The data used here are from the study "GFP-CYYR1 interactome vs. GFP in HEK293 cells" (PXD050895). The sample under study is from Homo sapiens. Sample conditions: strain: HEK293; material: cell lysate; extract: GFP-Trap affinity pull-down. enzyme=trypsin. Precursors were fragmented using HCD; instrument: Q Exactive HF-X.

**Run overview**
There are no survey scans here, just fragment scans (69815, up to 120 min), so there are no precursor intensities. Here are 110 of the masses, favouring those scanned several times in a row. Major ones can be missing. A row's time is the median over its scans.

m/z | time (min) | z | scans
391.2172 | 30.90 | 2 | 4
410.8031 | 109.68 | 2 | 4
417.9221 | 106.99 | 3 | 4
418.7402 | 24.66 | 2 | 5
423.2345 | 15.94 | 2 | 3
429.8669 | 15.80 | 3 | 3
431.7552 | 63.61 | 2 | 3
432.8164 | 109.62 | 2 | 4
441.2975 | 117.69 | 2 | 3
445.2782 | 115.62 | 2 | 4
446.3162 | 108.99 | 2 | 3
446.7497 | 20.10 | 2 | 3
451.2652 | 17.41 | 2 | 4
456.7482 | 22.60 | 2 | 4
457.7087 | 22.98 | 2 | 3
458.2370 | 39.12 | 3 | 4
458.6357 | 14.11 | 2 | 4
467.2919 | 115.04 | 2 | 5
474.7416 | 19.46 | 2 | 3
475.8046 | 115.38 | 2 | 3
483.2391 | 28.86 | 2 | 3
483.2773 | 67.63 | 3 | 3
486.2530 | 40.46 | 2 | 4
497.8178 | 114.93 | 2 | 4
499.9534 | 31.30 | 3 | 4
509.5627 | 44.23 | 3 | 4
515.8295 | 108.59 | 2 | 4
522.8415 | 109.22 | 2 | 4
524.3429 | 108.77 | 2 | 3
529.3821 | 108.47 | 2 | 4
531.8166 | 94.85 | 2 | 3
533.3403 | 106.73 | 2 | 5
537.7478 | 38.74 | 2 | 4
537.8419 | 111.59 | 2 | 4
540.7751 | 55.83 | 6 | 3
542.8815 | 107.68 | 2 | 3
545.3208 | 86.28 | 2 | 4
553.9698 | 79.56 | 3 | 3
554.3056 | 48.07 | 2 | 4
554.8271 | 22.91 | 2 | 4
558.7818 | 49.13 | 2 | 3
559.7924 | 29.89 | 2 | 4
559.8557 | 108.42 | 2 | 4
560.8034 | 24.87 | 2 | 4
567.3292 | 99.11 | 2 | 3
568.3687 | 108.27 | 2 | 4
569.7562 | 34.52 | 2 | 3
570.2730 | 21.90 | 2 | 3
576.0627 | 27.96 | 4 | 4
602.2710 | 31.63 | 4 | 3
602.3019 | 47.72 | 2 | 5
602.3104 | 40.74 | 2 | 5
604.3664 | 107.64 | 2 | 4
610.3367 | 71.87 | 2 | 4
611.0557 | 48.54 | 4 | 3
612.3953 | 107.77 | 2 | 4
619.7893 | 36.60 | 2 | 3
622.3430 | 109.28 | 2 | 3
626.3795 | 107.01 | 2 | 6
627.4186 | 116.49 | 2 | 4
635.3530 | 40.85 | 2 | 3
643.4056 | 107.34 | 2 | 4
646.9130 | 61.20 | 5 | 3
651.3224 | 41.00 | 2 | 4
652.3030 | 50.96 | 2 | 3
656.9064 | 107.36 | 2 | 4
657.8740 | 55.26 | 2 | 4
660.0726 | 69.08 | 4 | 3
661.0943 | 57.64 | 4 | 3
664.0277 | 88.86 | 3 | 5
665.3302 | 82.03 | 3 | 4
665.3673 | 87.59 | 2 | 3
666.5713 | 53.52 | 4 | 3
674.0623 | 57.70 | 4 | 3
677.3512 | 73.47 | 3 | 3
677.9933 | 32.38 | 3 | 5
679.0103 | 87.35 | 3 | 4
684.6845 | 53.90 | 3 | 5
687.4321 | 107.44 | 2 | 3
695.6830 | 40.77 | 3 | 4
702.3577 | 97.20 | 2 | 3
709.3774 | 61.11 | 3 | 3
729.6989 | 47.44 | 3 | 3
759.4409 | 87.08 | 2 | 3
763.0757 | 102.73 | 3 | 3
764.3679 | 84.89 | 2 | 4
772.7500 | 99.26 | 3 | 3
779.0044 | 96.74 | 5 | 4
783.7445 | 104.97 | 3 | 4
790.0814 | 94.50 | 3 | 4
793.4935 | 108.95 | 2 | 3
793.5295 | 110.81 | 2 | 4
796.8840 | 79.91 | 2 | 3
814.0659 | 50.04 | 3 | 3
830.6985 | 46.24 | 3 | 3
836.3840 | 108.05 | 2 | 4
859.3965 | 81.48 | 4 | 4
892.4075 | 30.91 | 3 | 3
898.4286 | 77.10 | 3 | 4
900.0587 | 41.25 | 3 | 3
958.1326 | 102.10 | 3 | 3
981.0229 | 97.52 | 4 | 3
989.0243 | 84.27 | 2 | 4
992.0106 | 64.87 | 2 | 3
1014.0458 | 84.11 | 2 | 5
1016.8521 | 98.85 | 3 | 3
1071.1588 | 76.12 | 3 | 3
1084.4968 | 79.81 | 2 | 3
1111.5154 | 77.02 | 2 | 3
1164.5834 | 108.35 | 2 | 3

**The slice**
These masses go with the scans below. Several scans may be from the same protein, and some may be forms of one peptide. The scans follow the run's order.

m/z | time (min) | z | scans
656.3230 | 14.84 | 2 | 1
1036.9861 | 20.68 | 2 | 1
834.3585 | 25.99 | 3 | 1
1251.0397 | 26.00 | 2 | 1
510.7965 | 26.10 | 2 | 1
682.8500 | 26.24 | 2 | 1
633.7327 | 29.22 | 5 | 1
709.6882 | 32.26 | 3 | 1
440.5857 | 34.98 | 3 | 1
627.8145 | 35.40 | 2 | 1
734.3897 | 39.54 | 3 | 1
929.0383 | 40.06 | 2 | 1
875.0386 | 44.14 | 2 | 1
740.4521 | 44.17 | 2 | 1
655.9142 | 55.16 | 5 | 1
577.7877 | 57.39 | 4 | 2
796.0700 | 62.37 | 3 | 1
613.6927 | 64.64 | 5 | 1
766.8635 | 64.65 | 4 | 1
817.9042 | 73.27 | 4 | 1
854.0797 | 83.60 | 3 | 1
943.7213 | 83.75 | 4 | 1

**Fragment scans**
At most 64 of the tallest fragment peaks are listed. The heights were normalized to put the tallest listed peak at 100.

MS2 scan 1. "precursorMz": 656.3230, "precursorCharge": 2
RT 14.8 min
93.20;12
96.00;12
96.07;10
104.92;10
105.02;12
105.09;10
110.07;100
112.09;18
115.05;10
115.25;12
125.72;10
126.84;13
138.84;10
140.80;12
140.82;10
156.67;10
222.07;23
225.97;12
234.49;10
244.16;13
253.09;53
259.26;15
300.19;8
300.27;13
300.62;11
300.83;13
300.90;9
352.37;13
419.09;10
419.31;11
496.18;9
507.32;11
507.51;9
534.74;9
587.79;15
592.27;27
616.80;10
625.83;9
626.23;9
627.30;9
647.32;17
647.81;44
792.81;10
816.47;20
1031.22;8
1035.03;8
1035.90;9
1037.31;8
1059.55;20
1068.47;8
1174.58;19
Ions assigned:
y(2) +PK: 244.16
y(8): 816.47
y(10) +NE: 1059.55
y(11) +D: 1174.58
y(11)++: 587.79
b(2) +HD: 253.09
b(4) +NE: 496.18
b(10): 1068.47
b(10)++: 534.74
p-H2O++: 647.32
p-NH3++: 647.81
immonium H: 110.07
immonium R-NH3: 112.09
Candidates:
1. HDNEGSGSKRPK (good, 90%)
Source protein: X-ray repair cross-complementing protein 6 (XRCC6, P12956)

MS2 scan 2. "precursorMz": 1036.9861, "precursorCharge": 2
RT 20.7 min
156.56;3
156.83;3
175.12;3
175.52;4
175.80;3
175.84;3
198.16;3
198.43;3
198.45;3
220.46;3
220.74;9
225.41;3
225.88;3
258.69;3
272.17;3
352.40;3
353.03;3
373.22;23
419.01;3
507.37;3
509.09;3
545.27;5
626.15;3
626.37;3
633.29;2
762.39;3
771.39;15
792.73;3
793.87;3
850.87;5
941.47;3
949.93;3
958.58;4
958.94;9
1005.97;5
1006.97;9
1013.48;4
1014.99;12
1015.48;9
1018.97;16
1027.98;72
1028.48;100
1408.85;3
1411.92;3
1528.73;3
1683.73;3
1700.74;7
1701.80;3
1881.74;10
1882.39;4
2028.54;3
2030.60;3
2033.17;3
Ions assigned:
y(1) +R: 175.12
y(2) +P: 272.17
y(3) +T: 373.22
y(5) +GD: 545.27
y(9): 941.47
y(15)++: 771.39
b(16): 1528.73
b(18) +GD: 1700.74
b(18)++: 850.87
b(20)++ +TP: 949.93
y(15)-H2O++: 762.39
b(18)-NH3: 1683.73
p-H2O++: 1027.98
p-NH3++: 1028.48
Candidates:
1. SGQGSDRGSGSRPGIEGDTPR (good, 90%)
Source protein: Isoform LCRMP-4 of Dihydropyrimidinase-related protein 3 (DPYSL3, Q14195-2)

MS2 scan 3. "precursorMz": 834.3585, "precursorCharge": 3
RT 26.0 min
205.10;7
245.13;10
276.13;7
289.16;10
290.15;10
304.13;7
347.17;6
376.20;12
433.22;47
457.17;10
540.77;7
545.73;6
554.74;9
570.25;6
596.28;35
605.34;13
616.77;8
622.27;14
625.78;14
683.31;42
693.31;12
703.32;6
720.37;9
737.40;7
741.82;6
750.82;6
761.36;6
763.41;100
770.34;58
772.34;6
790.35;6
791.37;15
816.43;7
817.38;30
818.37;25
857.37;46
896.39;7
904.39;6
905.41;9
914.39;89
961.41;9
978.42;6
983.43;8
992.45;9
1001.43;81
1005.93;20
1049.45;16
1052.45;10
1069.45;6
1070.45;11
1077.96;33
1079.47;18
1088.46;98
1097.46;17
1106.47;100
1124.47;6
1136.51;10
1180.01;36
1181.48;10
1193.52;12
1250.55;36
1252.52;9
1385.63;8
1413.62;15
Ions assigned:
y(3) +GGR: 289.16
y(4) +S: 376.20
y(5) +G: 433.22
y(6) +Y: 596.28
y(7) +S: 683.31
y(8) +S: 770.34
y(9) +S: 857.37
y(10) +G: 914.39
y(11) +S: 1001.43
y(12) +S: 1088.46
y(23)++: 1005.93
y(24)++ +S: 1049.45
y(25)++ +G: 1077.96
y(26)++ +G: 1106.47
y(27)++ +F: 1180.01
b(3) +AAF: 290.15
b(4) +G: 347.17
b(9): 761.36
b(11) +GS: 905.41
b(12) +S: 992.45
b(13) +S: 1079.47
b(14) +G: 1136.51
b(15) +G: 1193.52
b(16) +G: 1250.55
b(16)++: 625.78
b(17) +Y: 1413.62
b(18)++ +S: 750.82
y(10)-H2O: 896.39
y(11)-H2O: 983.43
y(12)-H2O: 1070.45
y(25)-NH3++: 1069.45
y(26)-H2O++: 1097.46
b(16)-H2O++: 616.77
b(18)-H2O++: 741.82
a(17): 1385.63
int FG: 205.10
int AFG: 276.13
Candidates:
1. AAFGGSGGRGSSSGGGYSSGSSSYGSGGR (firm, 99%)
Source protein: Keratin, type II cytoskeletal 2 epidermal (KRT2, P35908) (or a close relative), a common contaminant

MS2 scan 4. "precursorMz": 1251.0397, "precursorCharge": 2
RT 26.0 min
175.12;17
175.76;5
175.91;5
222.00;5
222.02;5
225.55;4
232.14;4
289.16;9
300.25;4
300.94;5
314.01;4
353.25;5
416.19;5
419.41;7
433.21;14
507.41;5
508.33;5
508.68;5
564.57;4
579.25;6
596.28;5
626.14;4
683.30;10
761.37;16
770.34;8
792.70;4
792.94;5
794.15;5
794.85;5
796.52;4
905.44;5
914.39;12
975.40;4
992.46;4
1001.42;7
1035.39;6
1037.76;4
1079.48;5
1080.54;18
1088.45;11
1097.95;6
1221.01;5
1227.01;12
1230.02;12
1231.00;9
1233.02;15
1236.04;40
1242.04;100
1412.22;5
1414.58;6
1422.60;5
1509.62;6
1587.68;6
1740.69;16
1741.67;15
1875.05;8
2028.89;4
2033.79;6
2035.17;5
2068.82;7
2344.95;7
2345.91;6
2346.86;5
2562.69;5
The same neutral mass as scan 3, at another charge and at about the same time. The peaks in common include scan 3's y(3), y(5), y(6), y(7), y(8), y(10), y(11) and y(12).
Ions assigned:
y(1) +R: 175.12
y(2) +G: 232.14
y(3) +G: 289.16
y(5) +GS: 433.21
y(6) +Y: 596.28
y(7) +S: 683.30
y(8) +S: 770.34
y(10) +GS: 914.39
y(11) +S: 1001.42
y(12) +S: 1088.45
y(16): 1422.60
y(17) +S: 1509.62
y(20) +GSS: 1740.69
b(9): 761.37
b(11) +GS: 905.44
b(12) +S: 992.46
b(13) +S: 1079.48
b(19): 1587.68
b(24): 2068.82
y(5)-NH3: 416.19
y(6)-NH3: 579.25
b(26)-H2O++: 1097.95
p-H2O++: 1242.04
Candidates:
1. AAFGGSGGRGSSSGGGYSSGSSSYGSGGR (firm, 99%)
Source protein: Keratin, type II cytoskeletal 2 epidermal (KRT2, P35908) (or a close relative), a common contaminant

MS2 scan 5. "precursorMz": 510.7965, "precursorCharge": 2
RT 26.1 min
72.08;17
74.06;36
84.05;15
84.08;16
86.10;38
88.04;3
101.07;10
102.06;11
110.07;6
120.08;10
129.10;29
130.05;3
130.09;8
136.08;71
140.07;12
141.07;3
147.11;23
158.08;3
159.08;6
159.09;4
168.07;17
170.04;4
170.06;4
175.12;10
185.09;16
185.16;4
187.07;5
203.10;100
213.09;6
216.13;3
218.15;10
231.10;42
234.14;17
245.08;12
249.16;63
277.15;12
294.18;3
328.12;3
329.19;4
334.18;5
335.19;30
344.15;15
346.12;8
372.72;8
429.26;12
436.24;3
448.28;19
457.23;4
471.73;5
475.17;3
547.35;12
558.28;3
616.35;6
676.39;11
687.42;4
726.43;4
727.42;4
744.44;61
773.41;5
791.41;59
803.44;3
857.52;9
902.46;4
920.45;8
Ions assigned:
y(1) +K: 147.11
y(2) +A: 218.15
y(6): 687.42
y(7) +G: 744.44
y(7)++: 372.72
y(8) +L: 857.52
y(8)++: 429.26
b(2) +YL: 277.15
b(3) +G: 334.18
b(7): 803.44
y(1)-H2O: 129.10
y(1)-NH3: 130.09
y(7)-H2O: 726.43
b(6)-NH3++: 329.19
a(2): 249.16
immonium E-H2O: 84.05
immonium K-NH3: 84.08
immonium L/I: 86.10
immonium E: 102.06
immonium Y: 136.08
Candidates:
1. YLGALREAK (firm, 98%)
Source protein: Neurochondrin (NCDN, Q9UBB6)
Looks chimeric with: TEDEVLTSK, 2+, precursor 511.26. Ions: b(2) 231.10, y(2) 234.14, y(3) 335.19, b(3) 346.12, y(4) 448.28, b(4) 475.17, y(5) 547.35, y(6) 676.39, y(7) 791.41, y(8) 920.45

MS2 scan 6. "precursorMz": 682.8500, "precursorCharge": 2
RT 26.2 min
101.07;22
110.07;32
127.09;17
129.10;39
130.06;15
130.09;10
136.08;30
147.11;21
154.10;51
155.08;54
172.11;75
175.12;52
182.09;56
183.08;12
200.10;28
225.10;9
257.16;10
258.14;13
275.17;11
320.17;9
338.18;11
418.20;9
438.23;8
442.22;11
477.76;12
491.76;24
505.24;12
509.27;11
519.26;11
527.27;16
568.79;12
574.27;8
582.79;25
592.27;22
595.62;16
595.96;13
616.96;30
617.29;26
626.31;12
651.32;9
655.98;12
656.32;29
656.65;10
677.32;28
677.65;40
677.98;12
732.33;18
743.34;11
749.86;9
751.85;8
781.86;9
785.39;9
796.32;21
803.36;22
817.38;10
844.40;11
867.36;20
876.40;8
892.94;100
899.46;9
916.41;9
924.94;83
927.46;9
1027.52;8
Ions assigned:
y(1) +K: 147.11
y(2) +Q: 275.17
y(3) +Y: 438.23
y(4) +A: 509.27
y(7) +NYI: 899.46
y(8) +Q: 1027.52
y(9)++ +H: 582.79
y(10)++ +S: 626.31
b(3) +ISH: 338.18
b(6) +QNY: 743.34
b(8) +IA: 927.46
y(1)-H2O: 129.10
y(1)-NH3: 130.09
y(2)-H2O: 257.16
y(2)-NH3: 258.14
y(9)-NH3++: 574.27
y(10)-H2O++: 617.29
b(3)-H2O: 320.17
immonium Q: 101.07
immonium H: 110.07
immonium Y: 136.08
Candidates:
1. ISHQNYIAYQK (firm, 99%)
Source protein: Ubiquitin carboxyl-terminal hydrolase 48 (USP48, Q86UV5)

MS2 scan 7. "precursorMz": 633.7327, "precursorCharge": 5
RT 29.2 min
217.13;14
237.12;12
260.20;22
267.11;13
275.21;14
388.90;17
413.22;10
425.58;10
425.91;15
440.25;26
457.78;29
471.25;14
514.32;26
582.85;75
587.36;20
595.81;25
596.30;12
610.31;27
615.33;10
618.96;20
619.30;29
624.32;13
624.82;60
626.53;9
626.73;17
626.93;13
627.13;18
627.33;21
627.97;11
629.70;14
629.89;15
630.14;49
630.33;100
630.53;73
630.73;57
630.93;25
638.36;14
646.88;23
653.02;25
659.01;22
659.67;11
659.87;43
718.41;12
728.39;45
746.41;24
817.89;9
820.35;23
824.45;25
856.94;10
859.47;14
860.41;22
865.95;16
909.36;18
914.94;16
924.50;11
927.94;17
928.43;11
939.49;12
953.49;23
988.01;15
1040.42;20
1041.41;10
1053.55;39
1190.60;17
Ions assigned:
y(8)++: 457.78
y(9)++ +I: 514.32
y(10)++ +H: 582.85
y(10)+++: 388.90
y(11)++ +Q: 646.88
y(16)++: 865.95
y(17)++ +F: 939.49
y(18)++ +P: 988.01
y(18)+++: 659.01
b(7): 728.39
b(8)++ +P: 413.22
b(9) +V: 924.50
b(10) +E: 1053.55
b(11) +H: 1190.60
b(11)++: 595.81
b(17)++: 860.41
y(11)-NH3++: 638.36
y(16)-H2O++: 856.94
b(18)-H2O++: 927.94
b(18)-NH3++: 928.43
p-H2O^5: 630.14
p-NH3^5: 630.33
int EH: 267.11
p-NH3^5 M+1: 630.53
p-NH3^5 M+2: 630.73
p-NH3^5 M+3: 630.93
Candidates:
1. VRGVAMNPVEHPFGGGNH(ox)QHIGKPSTIRR (fair, 80%)
2. VRGVAMNPVEHPFGGGNHQH(ox)IGKPSTIRR (speculative, 5%)
3. other (speculative, 15%)
Source protein: Large ribosomal subunit protein uL2 (RPL8, P62917)

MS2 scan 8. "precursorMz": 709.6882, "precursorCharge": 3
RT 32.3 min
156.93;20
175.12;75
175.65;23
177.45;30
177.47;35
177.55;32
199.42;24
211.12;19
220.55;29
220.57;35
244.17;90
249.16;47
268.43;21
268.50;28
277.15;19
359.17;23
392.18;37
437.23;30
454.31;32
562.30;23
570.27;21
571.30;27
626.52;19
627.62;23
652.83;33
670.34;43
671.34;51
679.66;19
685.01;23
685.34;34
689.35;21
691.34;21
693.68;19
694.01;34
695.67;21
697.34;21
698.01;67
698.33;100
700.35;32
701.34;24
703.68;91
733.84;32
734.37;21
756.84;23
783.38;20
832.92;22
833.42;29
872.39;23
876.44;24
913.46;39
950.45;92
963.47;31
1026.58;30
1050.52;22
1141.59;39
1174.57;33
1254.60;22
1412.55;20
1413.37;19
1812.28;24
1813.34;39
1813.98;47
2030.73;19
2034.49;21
Ions assigned:
y(1) +R: 175.12
y(6): 562.30
y(10): 876.44
y(11) +S: 963.47
y(12) +S: 1050.52
y(14) +GF: 1254.60
y(22)++: 950.45
b(8): 570.27
b(10)++ +FR: 437.23
b(16)++: 698.33
b(17)++ +A: 733.84
b(18)++ +V: 783.38
b(19)++ +V: 832.92
y(4)-NH3: 359.17
y(15)-NH3++: 697.34
b(2)-NH3: 211.12
b(11)-NH3: 913.46
p-H2O+++: 703.68
b(19)++ M+1: 833.42
Candidates:
1. GR(me)GGGGGGFRGFSSGSAVVSGGSR (tentative, 40%)
2. other (tentative, 60%)
Source protein: Keratin, type II cytoskeletal 2 epidermal (KRT2, P35908) (or a close relative), a common contaminant, if the peptide is right

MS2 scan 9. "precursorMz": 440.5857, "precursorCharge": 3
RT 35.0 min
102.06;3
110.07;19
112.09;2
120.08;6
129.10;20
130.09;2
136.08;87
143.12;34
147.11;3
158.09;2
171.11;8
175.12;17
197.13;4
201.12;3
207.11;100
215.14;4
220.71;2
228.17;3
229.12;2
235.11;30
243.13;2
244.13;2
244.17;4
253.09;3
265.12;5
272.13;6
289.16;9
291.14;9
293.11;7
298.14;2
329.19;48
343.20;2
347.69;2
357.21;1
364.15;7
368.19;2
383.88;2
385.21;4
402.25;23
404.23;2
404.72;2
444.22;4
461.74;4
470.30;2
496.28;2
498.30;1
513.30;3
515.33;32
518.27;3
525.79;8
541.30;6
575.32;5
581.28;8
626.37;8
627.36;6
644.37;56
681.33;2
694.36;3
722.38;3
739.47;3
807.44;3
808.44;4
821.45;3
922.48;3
Ions assigned:
y(1) +R: 175.12
y(3) +PG: 329.19
y(4) +D: 444.22
y(5) +H: 581.28
y(5)++: 291.14
y(6) +I: 694.36
y(6)++: 347.69
y(7) +I: 807.44
y(7)++: 404.23
y(8) +D: 922.48
y(8)++: 461.74
y(9)++ +K: 525.79
y(10)++ +V: 575.32
y(10)+++: 383.88
b(2) +GI: 171.11
b(5) +VKD: 513.30
b(7) +II: 739.47
b(9)++ +HD: 496.28
y(1)-NH3: 158.09
a(2): 143.12
int VKD: 343.20
int KDI: 357.21
int KDII: 470.30
immonium H: 110.07
immonium R-NH3: 112.09
Candidates:
1. GIVKDIIHDPGR (firm, 99%)
Source protein: Large ribosomal subunit protein uL2 (RPL8, P62917)

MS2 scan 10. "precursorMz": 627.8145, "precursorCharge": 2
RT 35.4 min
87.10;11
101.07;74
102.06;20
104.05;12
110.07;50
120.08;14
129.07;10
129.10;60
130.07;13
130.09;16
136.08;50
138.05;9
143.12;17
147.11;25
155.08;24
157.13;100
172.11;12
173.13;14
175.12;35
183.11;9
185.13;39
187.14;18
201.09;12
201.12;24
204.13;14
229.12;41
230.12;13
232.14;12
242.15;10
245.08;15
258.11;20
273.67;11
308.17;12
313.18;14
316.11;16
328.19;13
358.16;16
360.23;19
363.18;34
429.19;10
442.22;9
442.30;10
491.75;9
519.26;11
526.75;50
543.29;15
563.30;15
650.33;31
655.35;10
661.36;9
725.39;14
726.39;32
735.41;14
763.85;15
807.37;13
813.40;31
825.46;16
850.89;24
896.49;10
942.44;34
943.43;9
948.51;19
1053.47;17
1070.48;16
Ions assigned:
y(1) +K: 147.11
y(3) +SE: 363.18
y(5) +SI: 563.30
y(6) +S: 650.33
y(7) +Y: 813.40
y(8) +E: 942.44
y(9) +Q: 1070.48
b(2) +AL: 185.13
b(3) +Q: 313.18
b(4) +E: 442.22
y(1)-H2O: 129.10
y(1)-NH3: 130.09
y(9)-NH3: 1053.47
y(9)-H2O++: 526.75
a(2): 157.13
immonium Q: 101.07
immonium E: 102.06
immonium Y: 136.08
Candidates:
1. ALQEYSSISEK (firm, 99%)
Source protein: Uncharacterized protein C8orf76 (C8orf76, Q96K31) (or a close relative)

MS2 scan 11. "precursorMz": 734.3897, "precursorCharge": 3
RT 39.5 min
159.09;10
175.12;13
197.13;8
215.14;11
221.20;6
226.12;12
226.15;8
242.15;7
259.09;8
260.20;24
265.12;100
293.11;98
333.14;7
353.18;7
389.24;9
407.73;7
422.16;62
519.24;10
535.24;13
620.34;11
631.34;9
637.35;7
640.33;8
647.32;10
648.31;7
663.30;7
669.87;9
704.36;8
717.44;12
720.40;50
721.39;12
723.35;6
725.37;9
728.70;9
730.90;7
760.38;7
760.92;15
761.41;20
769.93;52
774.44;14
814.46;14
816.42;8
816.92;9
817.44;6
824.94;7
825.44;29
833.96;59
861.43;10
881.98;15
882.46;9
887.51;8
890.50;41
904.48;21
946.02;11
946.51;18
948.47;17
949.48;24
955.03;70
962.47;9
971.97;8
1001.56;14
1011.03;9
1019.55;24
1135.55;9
Ions assigned:
y(2) +IK: 260.20
y(3) +E: 389.24
y(6) +SLK: 717.44
y(11)++: 620.34
y(12)++ +V: 669.87
y(13)++ +T: 720.40
y(14)++ +V: 769.93
y(15)++ +Q: 833.96
y(16)++ +L: 890.50
y(17)++ +E: 955.03
y(18)++ +E: 1019.55
b(2) +YE: 293.11
b(3) +E: 422.16
b(4) +L: 535.24
b(5) +Q: 663.30
b(8) +VTV: 962.47
y(7)-H2O: 814.46
y(7)-H2O++: 407.73
y(14)-H2O++: 760.92
y(14)-NH3++: 761.41
y(15)-H2O++: 824.94
y(15)-NH3++: 825.44
y(16)-NH3++: 881.98
y(17)-H2O++: 946.02
y(17)-NH3++: 946.51
y(18)-NH3++: 1011.03
a(2): 265.12
p-NH3+++: 728.70
int LQ: 242.15
int EE: 259.09
Candidates:
1. YEELQVTVGRHGDSLKEIK (firm, 99%)
Source protein: Keratin, type II cytoskeletal 2 epidermal (KRT2, P35908) (or a close relative), a common contaminant

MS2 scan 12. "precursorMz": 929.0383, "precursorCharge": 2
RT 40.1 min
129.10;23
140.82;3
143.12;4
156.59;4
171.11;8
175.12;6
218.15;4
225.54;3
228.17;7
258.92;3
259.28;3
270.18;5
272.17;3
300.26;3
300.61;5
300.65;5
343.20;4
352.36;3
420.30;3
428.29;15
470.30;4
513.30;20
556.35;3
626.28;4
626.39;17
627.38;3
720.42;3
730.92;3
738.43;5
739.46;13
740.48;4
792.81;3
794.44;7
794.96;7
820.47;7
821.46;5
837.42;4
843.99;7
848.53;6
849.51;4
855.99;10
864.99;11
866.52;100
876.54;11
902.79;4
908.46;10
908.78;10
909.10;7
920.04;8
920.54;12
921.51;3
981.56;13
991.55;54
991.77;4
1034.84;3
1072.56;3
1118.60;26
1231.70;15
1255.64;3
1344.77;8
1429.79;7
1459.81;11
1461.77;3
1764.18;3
Relative to scan 9, the neutral mass is about 537.33 Da heavier. Recurring here: scan 9's b(2), b(5) and b(7). Shifted by that mass: scan 9's y(3) to 866.52 (y(9) here), y(4) to 981.56 (y(10) here), y(5) to 1118.60 (y(11) here), y(6) to 1231.70 (y(12) here), y(7) to 1344.77 (y(13) here).
Ions assigned:
y(2) +AK: 218.15
y(4) +PL: 428.29
y(6) +GA: 556.35
y(9) +PGR: 866.52
y(10) +D: 981.56
y(11) +H: 1118.60
y(12) +I: 1231.70
y(13) +I: 1344.77
y(14) +D: 1459.81
y(15)++ +K: 794.44
y(16)++ +V: 843.99
b(2) +GI: 171.11
b(3) +V: 270.18
b(5) +KD: 513.30
b(6) +I: 626.39
b(7) +I: 739.46
b(8) +H: 876.54
b(9) +D: 991.55
b(14): 1429.79
b(16)++ +PL: 820.47
b(17)++ +A: 855.99
y(1)-H2O: 129.10
y(9)-NH3: 849.51
a(2): 143.12
p-H2O++: 920.04
p-NH3++: 920.54
int VK: 228.17
int VKD: 343.20
int KDII: 470.30
Candidates:
1. GIVKDIIHDPGRGAPLAK (firm, 99%)
Source protein: Large ribosomal subunit protein uL2 (RPL8, P62917)

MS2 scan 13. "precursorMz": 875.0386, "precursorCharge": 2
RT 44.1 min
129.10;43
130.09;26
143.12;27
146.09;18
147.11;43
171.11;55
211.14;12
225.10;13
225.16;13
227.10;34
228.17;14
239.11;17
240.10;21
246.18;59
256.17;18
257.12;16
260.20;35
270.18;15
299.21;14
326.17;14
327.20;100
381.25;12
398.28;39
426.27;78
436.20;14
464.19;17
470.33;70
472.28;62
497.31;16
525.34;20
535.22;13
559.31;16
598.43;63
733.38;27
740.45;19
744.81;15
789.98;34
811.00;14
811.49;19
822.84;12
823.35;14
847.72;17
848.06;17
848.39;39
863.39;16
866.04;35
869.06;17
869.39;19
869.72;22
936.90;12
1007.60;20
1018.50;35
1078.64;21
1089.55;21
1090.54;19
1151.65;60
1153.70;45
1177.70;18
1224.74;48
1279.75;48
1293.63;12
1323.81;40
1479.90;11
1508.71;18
Ions assigned:
y(1) +K: 147.11
y(2) +L: 260.20
y(4) +PI: 470.33
y(5) +K: 598.43
y(11): 1153.70
y(12) +A: 1224.74
y(13) +V: 1323.81
y(15) +GV: 1479.90
y(15)++: 740.45
y(16)++ +V: 789.98
b(2) +AV: 171.11
b(3) +V: 270.18
b(4) +G: 327.20
b(5) +V: 426.27
b(6) +V: 525.34
b(13): 1151.65
b(14) +K: 1279.75
y(1)-H2O: 129.10
y(1)-NH3: 130.09
a(2): 143.12
a(4): 299.21
p-H2O++: 866.04
int PI: 211.14
int VVG: 256.17
Candidates:
1. AVVGVVAGGGRIDKPILK (firm, 99%)
Source protein: Large ribosomal subunit protein uL2 (RPL8, P62917)

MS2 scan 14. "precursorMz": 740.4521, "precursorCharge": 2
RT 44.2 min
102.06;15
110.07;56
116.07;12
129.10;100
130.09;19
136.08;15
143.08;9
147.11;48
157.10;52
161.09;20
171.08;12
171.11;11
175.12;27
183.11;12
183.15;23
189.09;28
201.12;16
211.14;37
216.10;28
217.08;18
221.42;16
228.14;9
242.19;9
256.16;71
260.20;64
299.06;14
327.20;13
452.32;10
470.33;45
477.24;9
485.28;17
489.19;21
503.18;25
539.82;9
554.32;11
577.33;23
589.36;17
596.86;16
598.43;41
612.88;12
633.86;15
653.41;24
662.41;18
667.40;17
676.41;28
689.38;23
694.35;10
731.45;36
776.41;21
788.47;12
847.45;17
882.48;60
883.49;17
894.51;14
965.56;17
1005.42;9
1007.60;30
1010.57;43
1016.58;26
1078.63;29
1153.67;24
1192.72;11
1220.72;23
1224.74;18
Compared with scan 13, the neutral mass is about 269.17 Da lighter. Recurring here: scan 13's y(1), y(2), y(4), y(5) and y(12). Moved by the same mass: scan 13's b(5) to 157.10 (b(2) here), b(6) to 256.16 (b(3) here), b(13) to 882.48 (b(10) here), b(14) to 1010.57 (b(11) here).
Ions assigned:
y(1) +K: 147.11
y(2) +L: 260.20
y(4) +PI: 470.33
y(5) +K: 598.43
y(12): 1224.74
y(12)++: 612.88
y(13)++ +V: 662.41
b(2) +GV: 157.10
b(3) +V: 256.16
b(4) +A: 327.20
b(10): 882.48
b(11) +K: 1010.57
b(12)++ +P: 554.32
b(13) +I: 1220.72
b(14)++ +L: 667.40
y(1)-NH3: 130.09
y(2)-H2O: 242.19
y(4)-H2O: 452.32
y(13)-H2O++: 653.41
a(2): 129.10
p-H2O++: 731.45
int VA: 171.11
int PI-CO: 183.15
int PI: 211.14
int VAG: 228.14
Candidates:
1. GVVAGGGRIDKPILK (firm, 99%)
Source protein: Large ribosomal subunit protein uL2 (RPL8, P62917)

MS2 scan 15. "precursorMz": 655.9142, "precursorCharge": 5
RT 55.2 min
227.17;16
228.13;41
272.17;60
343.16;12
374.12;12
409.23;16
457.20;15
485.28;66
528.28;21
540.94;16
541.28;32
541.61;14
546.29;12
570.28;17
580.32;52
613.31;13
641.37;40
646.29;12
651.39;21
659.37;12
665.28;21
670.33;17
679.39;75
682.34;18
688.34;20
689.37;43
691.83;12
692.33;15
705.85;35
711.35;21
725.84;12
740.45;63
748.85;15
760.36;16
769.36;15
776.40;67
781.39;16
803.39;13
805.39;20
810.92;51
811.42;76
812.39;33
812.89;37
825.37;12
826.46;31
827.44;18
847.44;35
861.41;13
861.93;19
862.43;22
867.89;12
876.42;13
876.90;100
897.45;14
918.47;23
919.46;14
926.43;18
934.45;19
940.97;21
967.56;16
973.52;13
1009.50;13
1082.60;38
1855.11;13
Ions assigned:
y(5): 682.34
y(6) +V: 781.39
y(8) +DL: 1009.50
y(11)++ +NMQ: 691.83
y(12)++ +N: 748.85
y(13)++ +L: 805.39
b(13)++: 725.84
b(14)++ +S: 769.36
y(14)-NH3++: 861.41
b(14)-H2O++: 760.36
b(15)-NH3++: 825.37
y(11)++ M+1: 692.33
Candidates:
1. YLDGLTAERTSQ(deam)NSELNNMQDLVEDYKK (speculative, 20%)
2. YLDGLTAERTSQN(deam)SELNNMQDLVEDYKK (speculative, 15%)
3. other (fair, 65%)
Source protein: Keratin, type II cytoskeletal 2 epidermal (KRT2, P35908) (or a close relative), a common contaminant, if the peptide is right

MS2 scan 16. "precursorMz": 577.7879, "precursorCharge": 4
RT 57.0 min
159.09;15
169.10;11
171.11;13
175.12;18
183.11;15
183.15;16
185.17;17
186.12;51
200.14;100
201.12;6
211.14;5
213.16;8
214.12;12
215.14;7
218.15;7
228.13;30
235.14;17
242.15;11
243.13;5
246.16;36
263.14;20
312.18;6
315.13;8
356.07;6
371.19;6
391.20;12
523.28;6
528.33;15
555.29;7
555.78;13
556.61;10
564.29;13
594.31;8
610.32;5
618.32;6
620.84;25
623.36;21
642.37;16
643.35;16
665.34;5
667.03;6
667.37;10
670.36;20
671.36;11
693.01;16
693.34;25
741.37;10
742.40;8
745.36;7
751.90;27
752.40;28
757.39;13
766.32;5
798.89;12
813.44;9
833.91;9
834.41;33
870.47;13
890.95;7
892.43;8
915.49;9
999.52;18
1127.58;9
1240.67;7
Ions assigned:
y(1) +R: 175.12
y(2) +A: 246.16
y(13)++: 741.37
y(14)++ +D: 798.89
y(15)++ +A: 834.41
y(15)+++: 556.61
y(16)++ +I: 890.95
y(16)+++: 594.31
b(2) +NV: 214.12
a(2): 186.12
int QDA: 315.13
int DAIA: 371.19
Candidates:
1. NVQDAIADAEQ(deam)RGEHALKDAR (fair, 75%)
2. other (speculative, 25%)
Source protein: Keratin, type II cytoskeletal 2 epidermal (KRT2, P35908) (or a close relative), a common contaminant, if the peptide is right

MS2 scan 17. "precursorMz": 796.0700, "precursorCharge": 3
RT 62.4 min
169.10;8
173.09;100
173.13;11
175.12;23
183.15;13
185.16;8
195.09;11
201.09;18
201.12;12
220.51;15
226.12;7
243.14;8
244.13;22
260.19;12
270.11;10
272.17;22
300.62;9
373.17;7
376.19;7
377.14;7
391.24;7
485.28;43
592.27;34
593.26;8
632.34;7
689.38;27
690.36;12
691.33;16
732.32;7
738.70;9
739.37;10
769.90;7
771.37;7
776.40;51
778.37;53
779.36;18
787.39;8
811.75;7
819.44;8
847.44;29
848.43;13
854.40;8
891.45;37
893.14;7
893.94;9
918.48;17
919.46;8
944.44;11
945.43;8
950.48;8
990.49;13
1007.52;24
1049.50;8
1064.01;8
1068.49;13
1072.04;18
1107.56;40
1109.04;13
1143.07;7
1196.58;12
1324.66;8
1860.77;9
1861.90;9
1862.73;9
Ions assigned:
y(2) +IK: 260.19
y(3) +M: 391.24
y(6) +NAY: 739.37
y(7) +D: 854.40
y(9) +DV: 1068.49
y(10) +K: 1196.58
y(11) +K: 1324.66
y(13)++ +TL: 769.90
y(14)++ +V: 819.44
y(16)++ +DF: 950.48
y(17)++ +N: 1007.52
y(18)++ +E: 1072.04
y(19)++ +A: 1107.56
y(19)+++: 738.70
y(20)++ +A: 1143.07
b(2) +TA: 173.09
b(3) +A: 244.13
b(4) +E: 373.17
b(19)++: 1064.01
b(3)-H2O: 226.12
int NDF: 377.14
Candidates:
1. TAAENDFVTLKKDVDNAYMIK (firm, 99%)
Source protein: Keratin, type II cytoskeletal 2 epidermal (KRT2, P35908) (or a close relative), a common contaminant

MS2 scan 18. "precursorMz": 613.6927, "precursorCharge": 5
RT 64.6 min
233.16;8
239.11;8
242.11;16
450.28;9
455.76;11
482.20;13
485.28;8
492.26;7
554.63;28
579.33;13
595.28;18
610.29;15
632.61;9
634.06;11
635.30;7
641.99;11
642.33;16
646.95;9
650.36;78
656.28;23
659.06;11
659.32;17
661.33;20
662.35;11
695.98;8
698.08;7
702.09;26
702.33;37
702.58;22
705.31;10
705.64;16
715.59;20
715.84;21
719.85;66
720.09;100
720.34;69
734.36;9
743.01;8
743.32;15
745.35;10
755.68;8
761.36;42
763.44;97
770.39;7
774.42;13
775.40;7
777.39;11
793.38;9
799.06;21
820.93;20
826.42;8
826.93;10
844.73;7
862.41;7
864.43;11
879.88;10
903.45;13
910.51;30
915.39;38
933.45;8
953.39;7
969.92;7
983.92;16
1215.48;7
Ions assigned:
y(3) +FKR: 450.28
y(4) +E: 579.33
y(5) +A: 650.36
y(6) +I: 763.44
y(7) +F: 910.51
y(7)++: 455.76
y(12)++: 774.42
y(13)+++ +N: 554.63
y(15)+++ +FD: 641.99
y(19)+++: 761.36
y(20)+++ +L: 799.06
b(3)-H2O: 242.11
p-NH3^5: 610.29
y(15)+++ M+1: 642.33
Candidates:
1. STAGDTHLGGEDFDNRMVNHFIAEFKR (good, 90%)
Source protein: Heat shock cognate 71 kDa protein (HSPA8, P11142)
Looks chimeric with: RFDEILEASDGIM(ox)VAR, 3+, precursor 613.31. Ions: y(4) 492.26, y(7) 777.39, y(8) 864.43, b(7) 903.45

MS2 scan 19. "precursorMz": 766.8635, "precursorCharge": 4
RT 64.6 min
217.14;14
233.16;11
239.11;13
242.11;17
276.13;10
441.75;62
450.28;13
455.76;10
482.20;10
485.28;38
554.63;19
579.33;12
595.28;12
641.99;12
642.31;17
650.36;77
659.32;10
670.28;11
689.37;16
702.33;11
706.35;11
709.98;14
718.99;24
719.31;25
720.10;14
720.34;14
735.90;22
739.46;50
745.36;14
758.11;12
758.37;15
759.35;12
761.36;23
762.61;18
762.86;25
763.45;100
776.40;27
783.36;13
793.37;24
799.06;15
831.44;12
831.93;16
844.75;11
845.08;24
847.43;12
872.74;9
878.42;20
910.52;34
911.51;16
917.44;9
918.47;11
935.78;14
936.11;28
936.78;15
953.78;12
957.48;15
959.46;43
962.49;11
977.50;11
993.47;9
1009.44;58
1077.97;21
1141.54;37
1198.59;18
The same neutral mass as scan 18, in a different charge state and at about the same time. Shared peaks include scan 18's y(5), y(6), y(7), y(7)++, y(13)+++, y(15)+++, y(19)+++ and y(20)+++.
Ions assigned:
y(3) +FKR: 450.28
y(4) +E: 579.33
y(5) +A: 650.36
y(6) +I: 763.45
y(7) +F: 910.52
y(7)++: 455.76
y(13)++: 831.44
y(13)+++: 554.63
y(15)++ +FD: 962.49
y(15)+++: 641.99
y(19)++: 1141.54
y(19)+++: 761.36
y(20)+++ +L: 799.06
y(21)+++ +H: 844.75
y(22)+++ +T: 878.42
y(24)+++ +GD: 935.78
y(25)+++ +A: 959.46
b(7): 670.28
b(8) +L: 783.36
b(19)++: 1009.44
b(20)++ +H: 1077.97
b(20)+++: 718.99
b(3)-H2O: 242.11
p-NH3++++: 762.61
int TH: 239.11
p-NH3++++ M+1: 762.86
y(21)+++ M+1: 845.08
y(24)+++ M+1: 936.11
Candidates:
1. STAGDTHLGGEDFDNRMVNHFIAEFKR (firm, 99%)
Source protein: Heat shock cognate 71 kDa protein (HSPA8, P11142)

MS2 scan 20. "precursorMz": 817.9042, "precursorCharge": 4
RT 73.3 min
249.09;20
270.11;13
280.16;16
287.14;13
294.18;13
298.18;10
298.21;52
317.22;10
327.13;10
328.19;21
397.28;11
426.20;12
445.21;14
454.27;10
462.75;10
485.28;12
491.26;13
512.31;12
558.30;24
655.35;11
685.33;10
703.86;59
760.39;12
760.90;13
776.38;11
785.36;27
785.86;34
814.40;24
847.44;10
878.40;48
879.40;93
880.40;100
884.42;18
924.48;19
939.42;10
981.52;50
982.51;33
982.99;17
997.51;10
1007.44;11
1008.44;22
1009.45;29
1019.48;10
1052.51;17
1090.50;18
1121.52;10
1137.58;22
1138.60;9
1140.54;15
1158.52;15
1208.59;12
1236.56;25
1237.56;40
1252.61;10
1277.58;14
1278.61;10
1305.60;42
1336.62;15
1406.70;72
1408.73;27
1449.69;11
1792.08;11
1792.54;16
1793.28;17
Ions assigned:
y(3) +AVK: 317.22
y(4) +H: 454.27
y(8): 924.48
y(8)++: 462.75
y(9) +G: 981.52
y(9)++: 491.26
y(12) +DGV: 1252.61
y(14) +PG: 1406.70
y(14)++: 703.86
y(15)++ +L: 760.39
y(19)++: 982.51
y(19)+++: 655.35
b(3) +SQA: 287.14
b(12): 1305.60
b(3)-NH3: 270.11
b(11)-H2O: 1140.54
b(25)-NH3++: 1277.58
int PVT-H2O: 280.16
int PVT: 298.18
int PGDG: 327.13
int PGDGV: 426.20
int PVTM(ox): 445.21
y(15)++ M+1: 760.90
Candidates:
1. SQAEDVRVEGSFPVTM(ox)LPGDGVGPELMHAVK (good, 90%)
Source protein: Isocitrate dehydrogenase [NAD] subunit beta, mitochondrial (IDH3B, O43837)
Looks chimeric with: AILVDLEPGTM(ox)DSVR, 2+, precursor 816.42. Ions: b(3) 298.21, b(4) 397.28, b(5) 512.31, y(8) 878.40, y(9) 1007.44

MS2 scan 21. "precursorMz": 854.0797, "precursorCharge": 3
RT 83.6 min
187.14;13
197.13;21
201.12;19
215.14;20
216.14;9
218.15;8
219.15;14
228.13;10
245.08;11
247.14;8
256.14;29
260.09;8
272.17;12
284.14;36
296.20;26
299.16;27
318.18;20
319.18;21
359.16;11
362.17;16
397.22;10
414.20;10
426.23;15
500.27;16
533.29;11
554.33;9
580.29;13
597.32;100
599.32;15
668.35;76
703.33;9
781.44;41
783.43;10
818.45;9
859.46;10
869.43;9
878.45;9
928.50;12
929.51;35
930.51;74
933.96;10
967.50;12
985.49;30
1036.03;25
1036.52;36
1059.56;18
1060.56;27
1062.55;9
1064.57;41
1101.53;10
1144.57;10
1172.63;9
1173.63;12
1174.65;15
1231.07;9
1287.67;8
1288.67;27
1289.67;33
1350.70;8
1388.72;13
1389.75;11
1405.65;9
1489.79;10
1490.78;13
Ions assigned:
y(2) +AK: 218.15
y(8): 818.45
y(18)++: 985.49
y(19)++ +T: 1036.03
y(20)++ +M: 1101.53
y(23)++ +GSD: 1231.07
b(4): 359.16
y(2)-NH3: 201.12
y(9)-NH3: 929.51
y(16)-NH3++: 869.43
a(3): 216.14
y(19)++ M+1: 1036.52
Candidates:
1. VGSDMTSQQEFTSCLKETLSGLAK (good, 90%)
Source protein: Peroxisomal biogenesis factor 19 (PEX19, P40855)

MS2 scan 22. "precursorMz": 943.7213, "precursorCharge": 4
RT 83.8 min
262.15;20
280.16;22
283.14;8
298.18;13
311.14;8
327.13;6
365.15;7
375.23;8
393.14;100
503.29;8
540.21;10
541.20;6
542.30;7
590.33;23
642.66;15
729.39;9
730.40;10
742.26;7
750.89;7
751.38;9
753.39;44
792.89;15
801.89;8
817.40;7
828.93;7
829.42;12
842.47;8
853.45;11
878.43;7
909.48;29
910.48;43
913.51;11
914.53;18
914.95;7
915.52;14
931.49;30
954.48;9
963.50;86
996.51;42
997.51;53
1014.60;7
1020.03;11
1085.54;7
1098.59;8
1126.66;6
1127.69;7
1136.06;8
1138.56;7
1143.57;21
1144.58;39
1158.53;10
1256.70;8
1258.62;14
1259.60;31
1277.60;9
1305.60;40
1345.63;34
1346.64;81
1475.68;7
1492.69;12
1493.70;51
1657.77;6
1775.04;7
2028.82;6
Ions assigned:
y(6)++: 375.23
y(13)++: 750.89
y(15)++ +GV: 828.93
y(17)++ +GD: 914.95
y(18)++ +P: 963.50
y(18)+++: 642.66
y(19)++ +L: 1020.03
y(20)++ +M: 1085.54
y(21)++ +T: 1136.06
b(11): 1158.53
b(12) +F: 1305.60
b(14)++ +PV: 751.38
b(15)++ +T: 801.89
y(18)-H2O++: 954.48
b(15)-H2O++: 792.89
a(12): 1277.60
int PVT-H2O: 280.16
int PVT: 298.18
int PVTML: 542.30
Candidates:
1. SQAEDVRVEGSFPVTMLPGDGVGPELM(ox)HAVKEVFK (good, 90%)
Source protein: Isocitrate dehydrogenase [NAD] subunit beta, mitochondrial (IDH3B, O43837)

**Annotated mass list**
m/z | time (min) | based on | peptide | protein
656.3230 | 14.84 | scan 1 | HDNEGSGSKRPK | XRCC6
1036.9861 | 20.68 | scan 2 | SGQGSDRGSGSRPGIEGDTPR | DPYSL3
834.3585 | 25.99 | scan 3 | AAFGGSGGRGSSSGGGYSSGSSSYGSGGR | KRT2 (or a close relative), a contaminant
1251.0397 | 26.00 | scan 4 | AAFGGSGGRGSSSGGGYSSGSSSYGSGGR | KRT2 (or a close relative), a contaminant
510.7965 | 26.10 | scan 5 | YLGALREAK | NCDN
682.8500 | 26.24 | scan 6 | ISHQNYIAYQK | USP48
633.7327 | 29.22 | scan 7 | VRGVAMNPVEHPFGGGNH(ox)QHIGKPSTIRR (site uncertain) | RPL8
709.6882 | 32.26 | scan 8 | GR(me)GGGGGGFRGFSSGSAVVSGGSR (only a guess) | KRT2 (or a close relative), a contaminant, if the peptide is right
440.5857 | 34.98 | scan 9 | GIVKDIIHDPGR | RPL8
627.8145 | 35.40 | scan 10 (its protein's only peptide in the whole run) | ALQEYSSISEK | C8orf76 (or a close relative) (rests on one peptide)
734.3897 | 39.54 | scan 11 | YEELQVTVGRHGDSLKEIK | KRT2 (or a close relative), a contaminant
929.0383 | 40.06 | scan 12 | GIVKDIIHDPGRGAPLAK | RPL8
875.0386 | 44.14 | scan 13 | AVVGVVAGGGRIDKPILK | RPL8
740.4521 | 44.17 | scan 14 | GVVAGGGRIDKPILK | RPL8
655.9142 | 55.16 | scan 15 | YLDGLTAERTSQ(deam)NSELNNMQDLVEDYKK (only a guess) | KRT2 (or a close relative), a contaminant, if the peptide is right
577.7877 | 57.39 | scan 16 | NVQDAIADAEQ(deam)RGEHALKDAR (uncertain) | KRT2 (or a close relative), a contaminant, if the peptide is right
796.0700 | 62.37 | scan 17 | TAAENDFVTLKKDVDNAYMIK | KRT2 (or a close relative), a contaminant
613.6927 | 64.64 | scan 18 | STAGDTHLGGEDFDNRMVNHFIAEFKR | HSPA8
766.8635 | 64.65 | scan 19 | STAGDTHLGGEDFDNRMVNHFIAEFKR | HSPA8
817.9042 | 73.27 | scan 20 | SQAEDVRVEGSFPVTM(ox)LPGDGVGPELMHAVK | IDH3B
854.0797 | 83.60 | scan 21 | VGSDMTSQQEFTSCLKETLSGLAK | PEX19
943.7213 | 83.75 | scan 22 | SQAEDVRVEGSFPVTMLPGDGVGPELM(ox)HAVKEVFK | IDH3B

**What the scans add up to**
- Scans 3, 4, 11 and 17: 3 peptides of Keratin, type II cytoskeletal 2 epidermal (KRT2, P35908), a common contaminant. These scans cover residues 276-296, 375-393 and 516-544 of its 639 residues. Scans 8, 15 and 16 may belong here too.
- Scans 7, 9, 12, 13 and 14: 5 peptides of Large ribosomal subunit protein uL2 (RPL8, P62917). These scans cover residues 43-60, 164-181 and 199-227 of its 257 residues.
- Scans 20 and 22: 2 peptides of Isocitrate dehydrogenase [NAD] subunit beta, mitochondrial (IDH3B, O43837). These scans cover residues 38-72 of its 385 residues.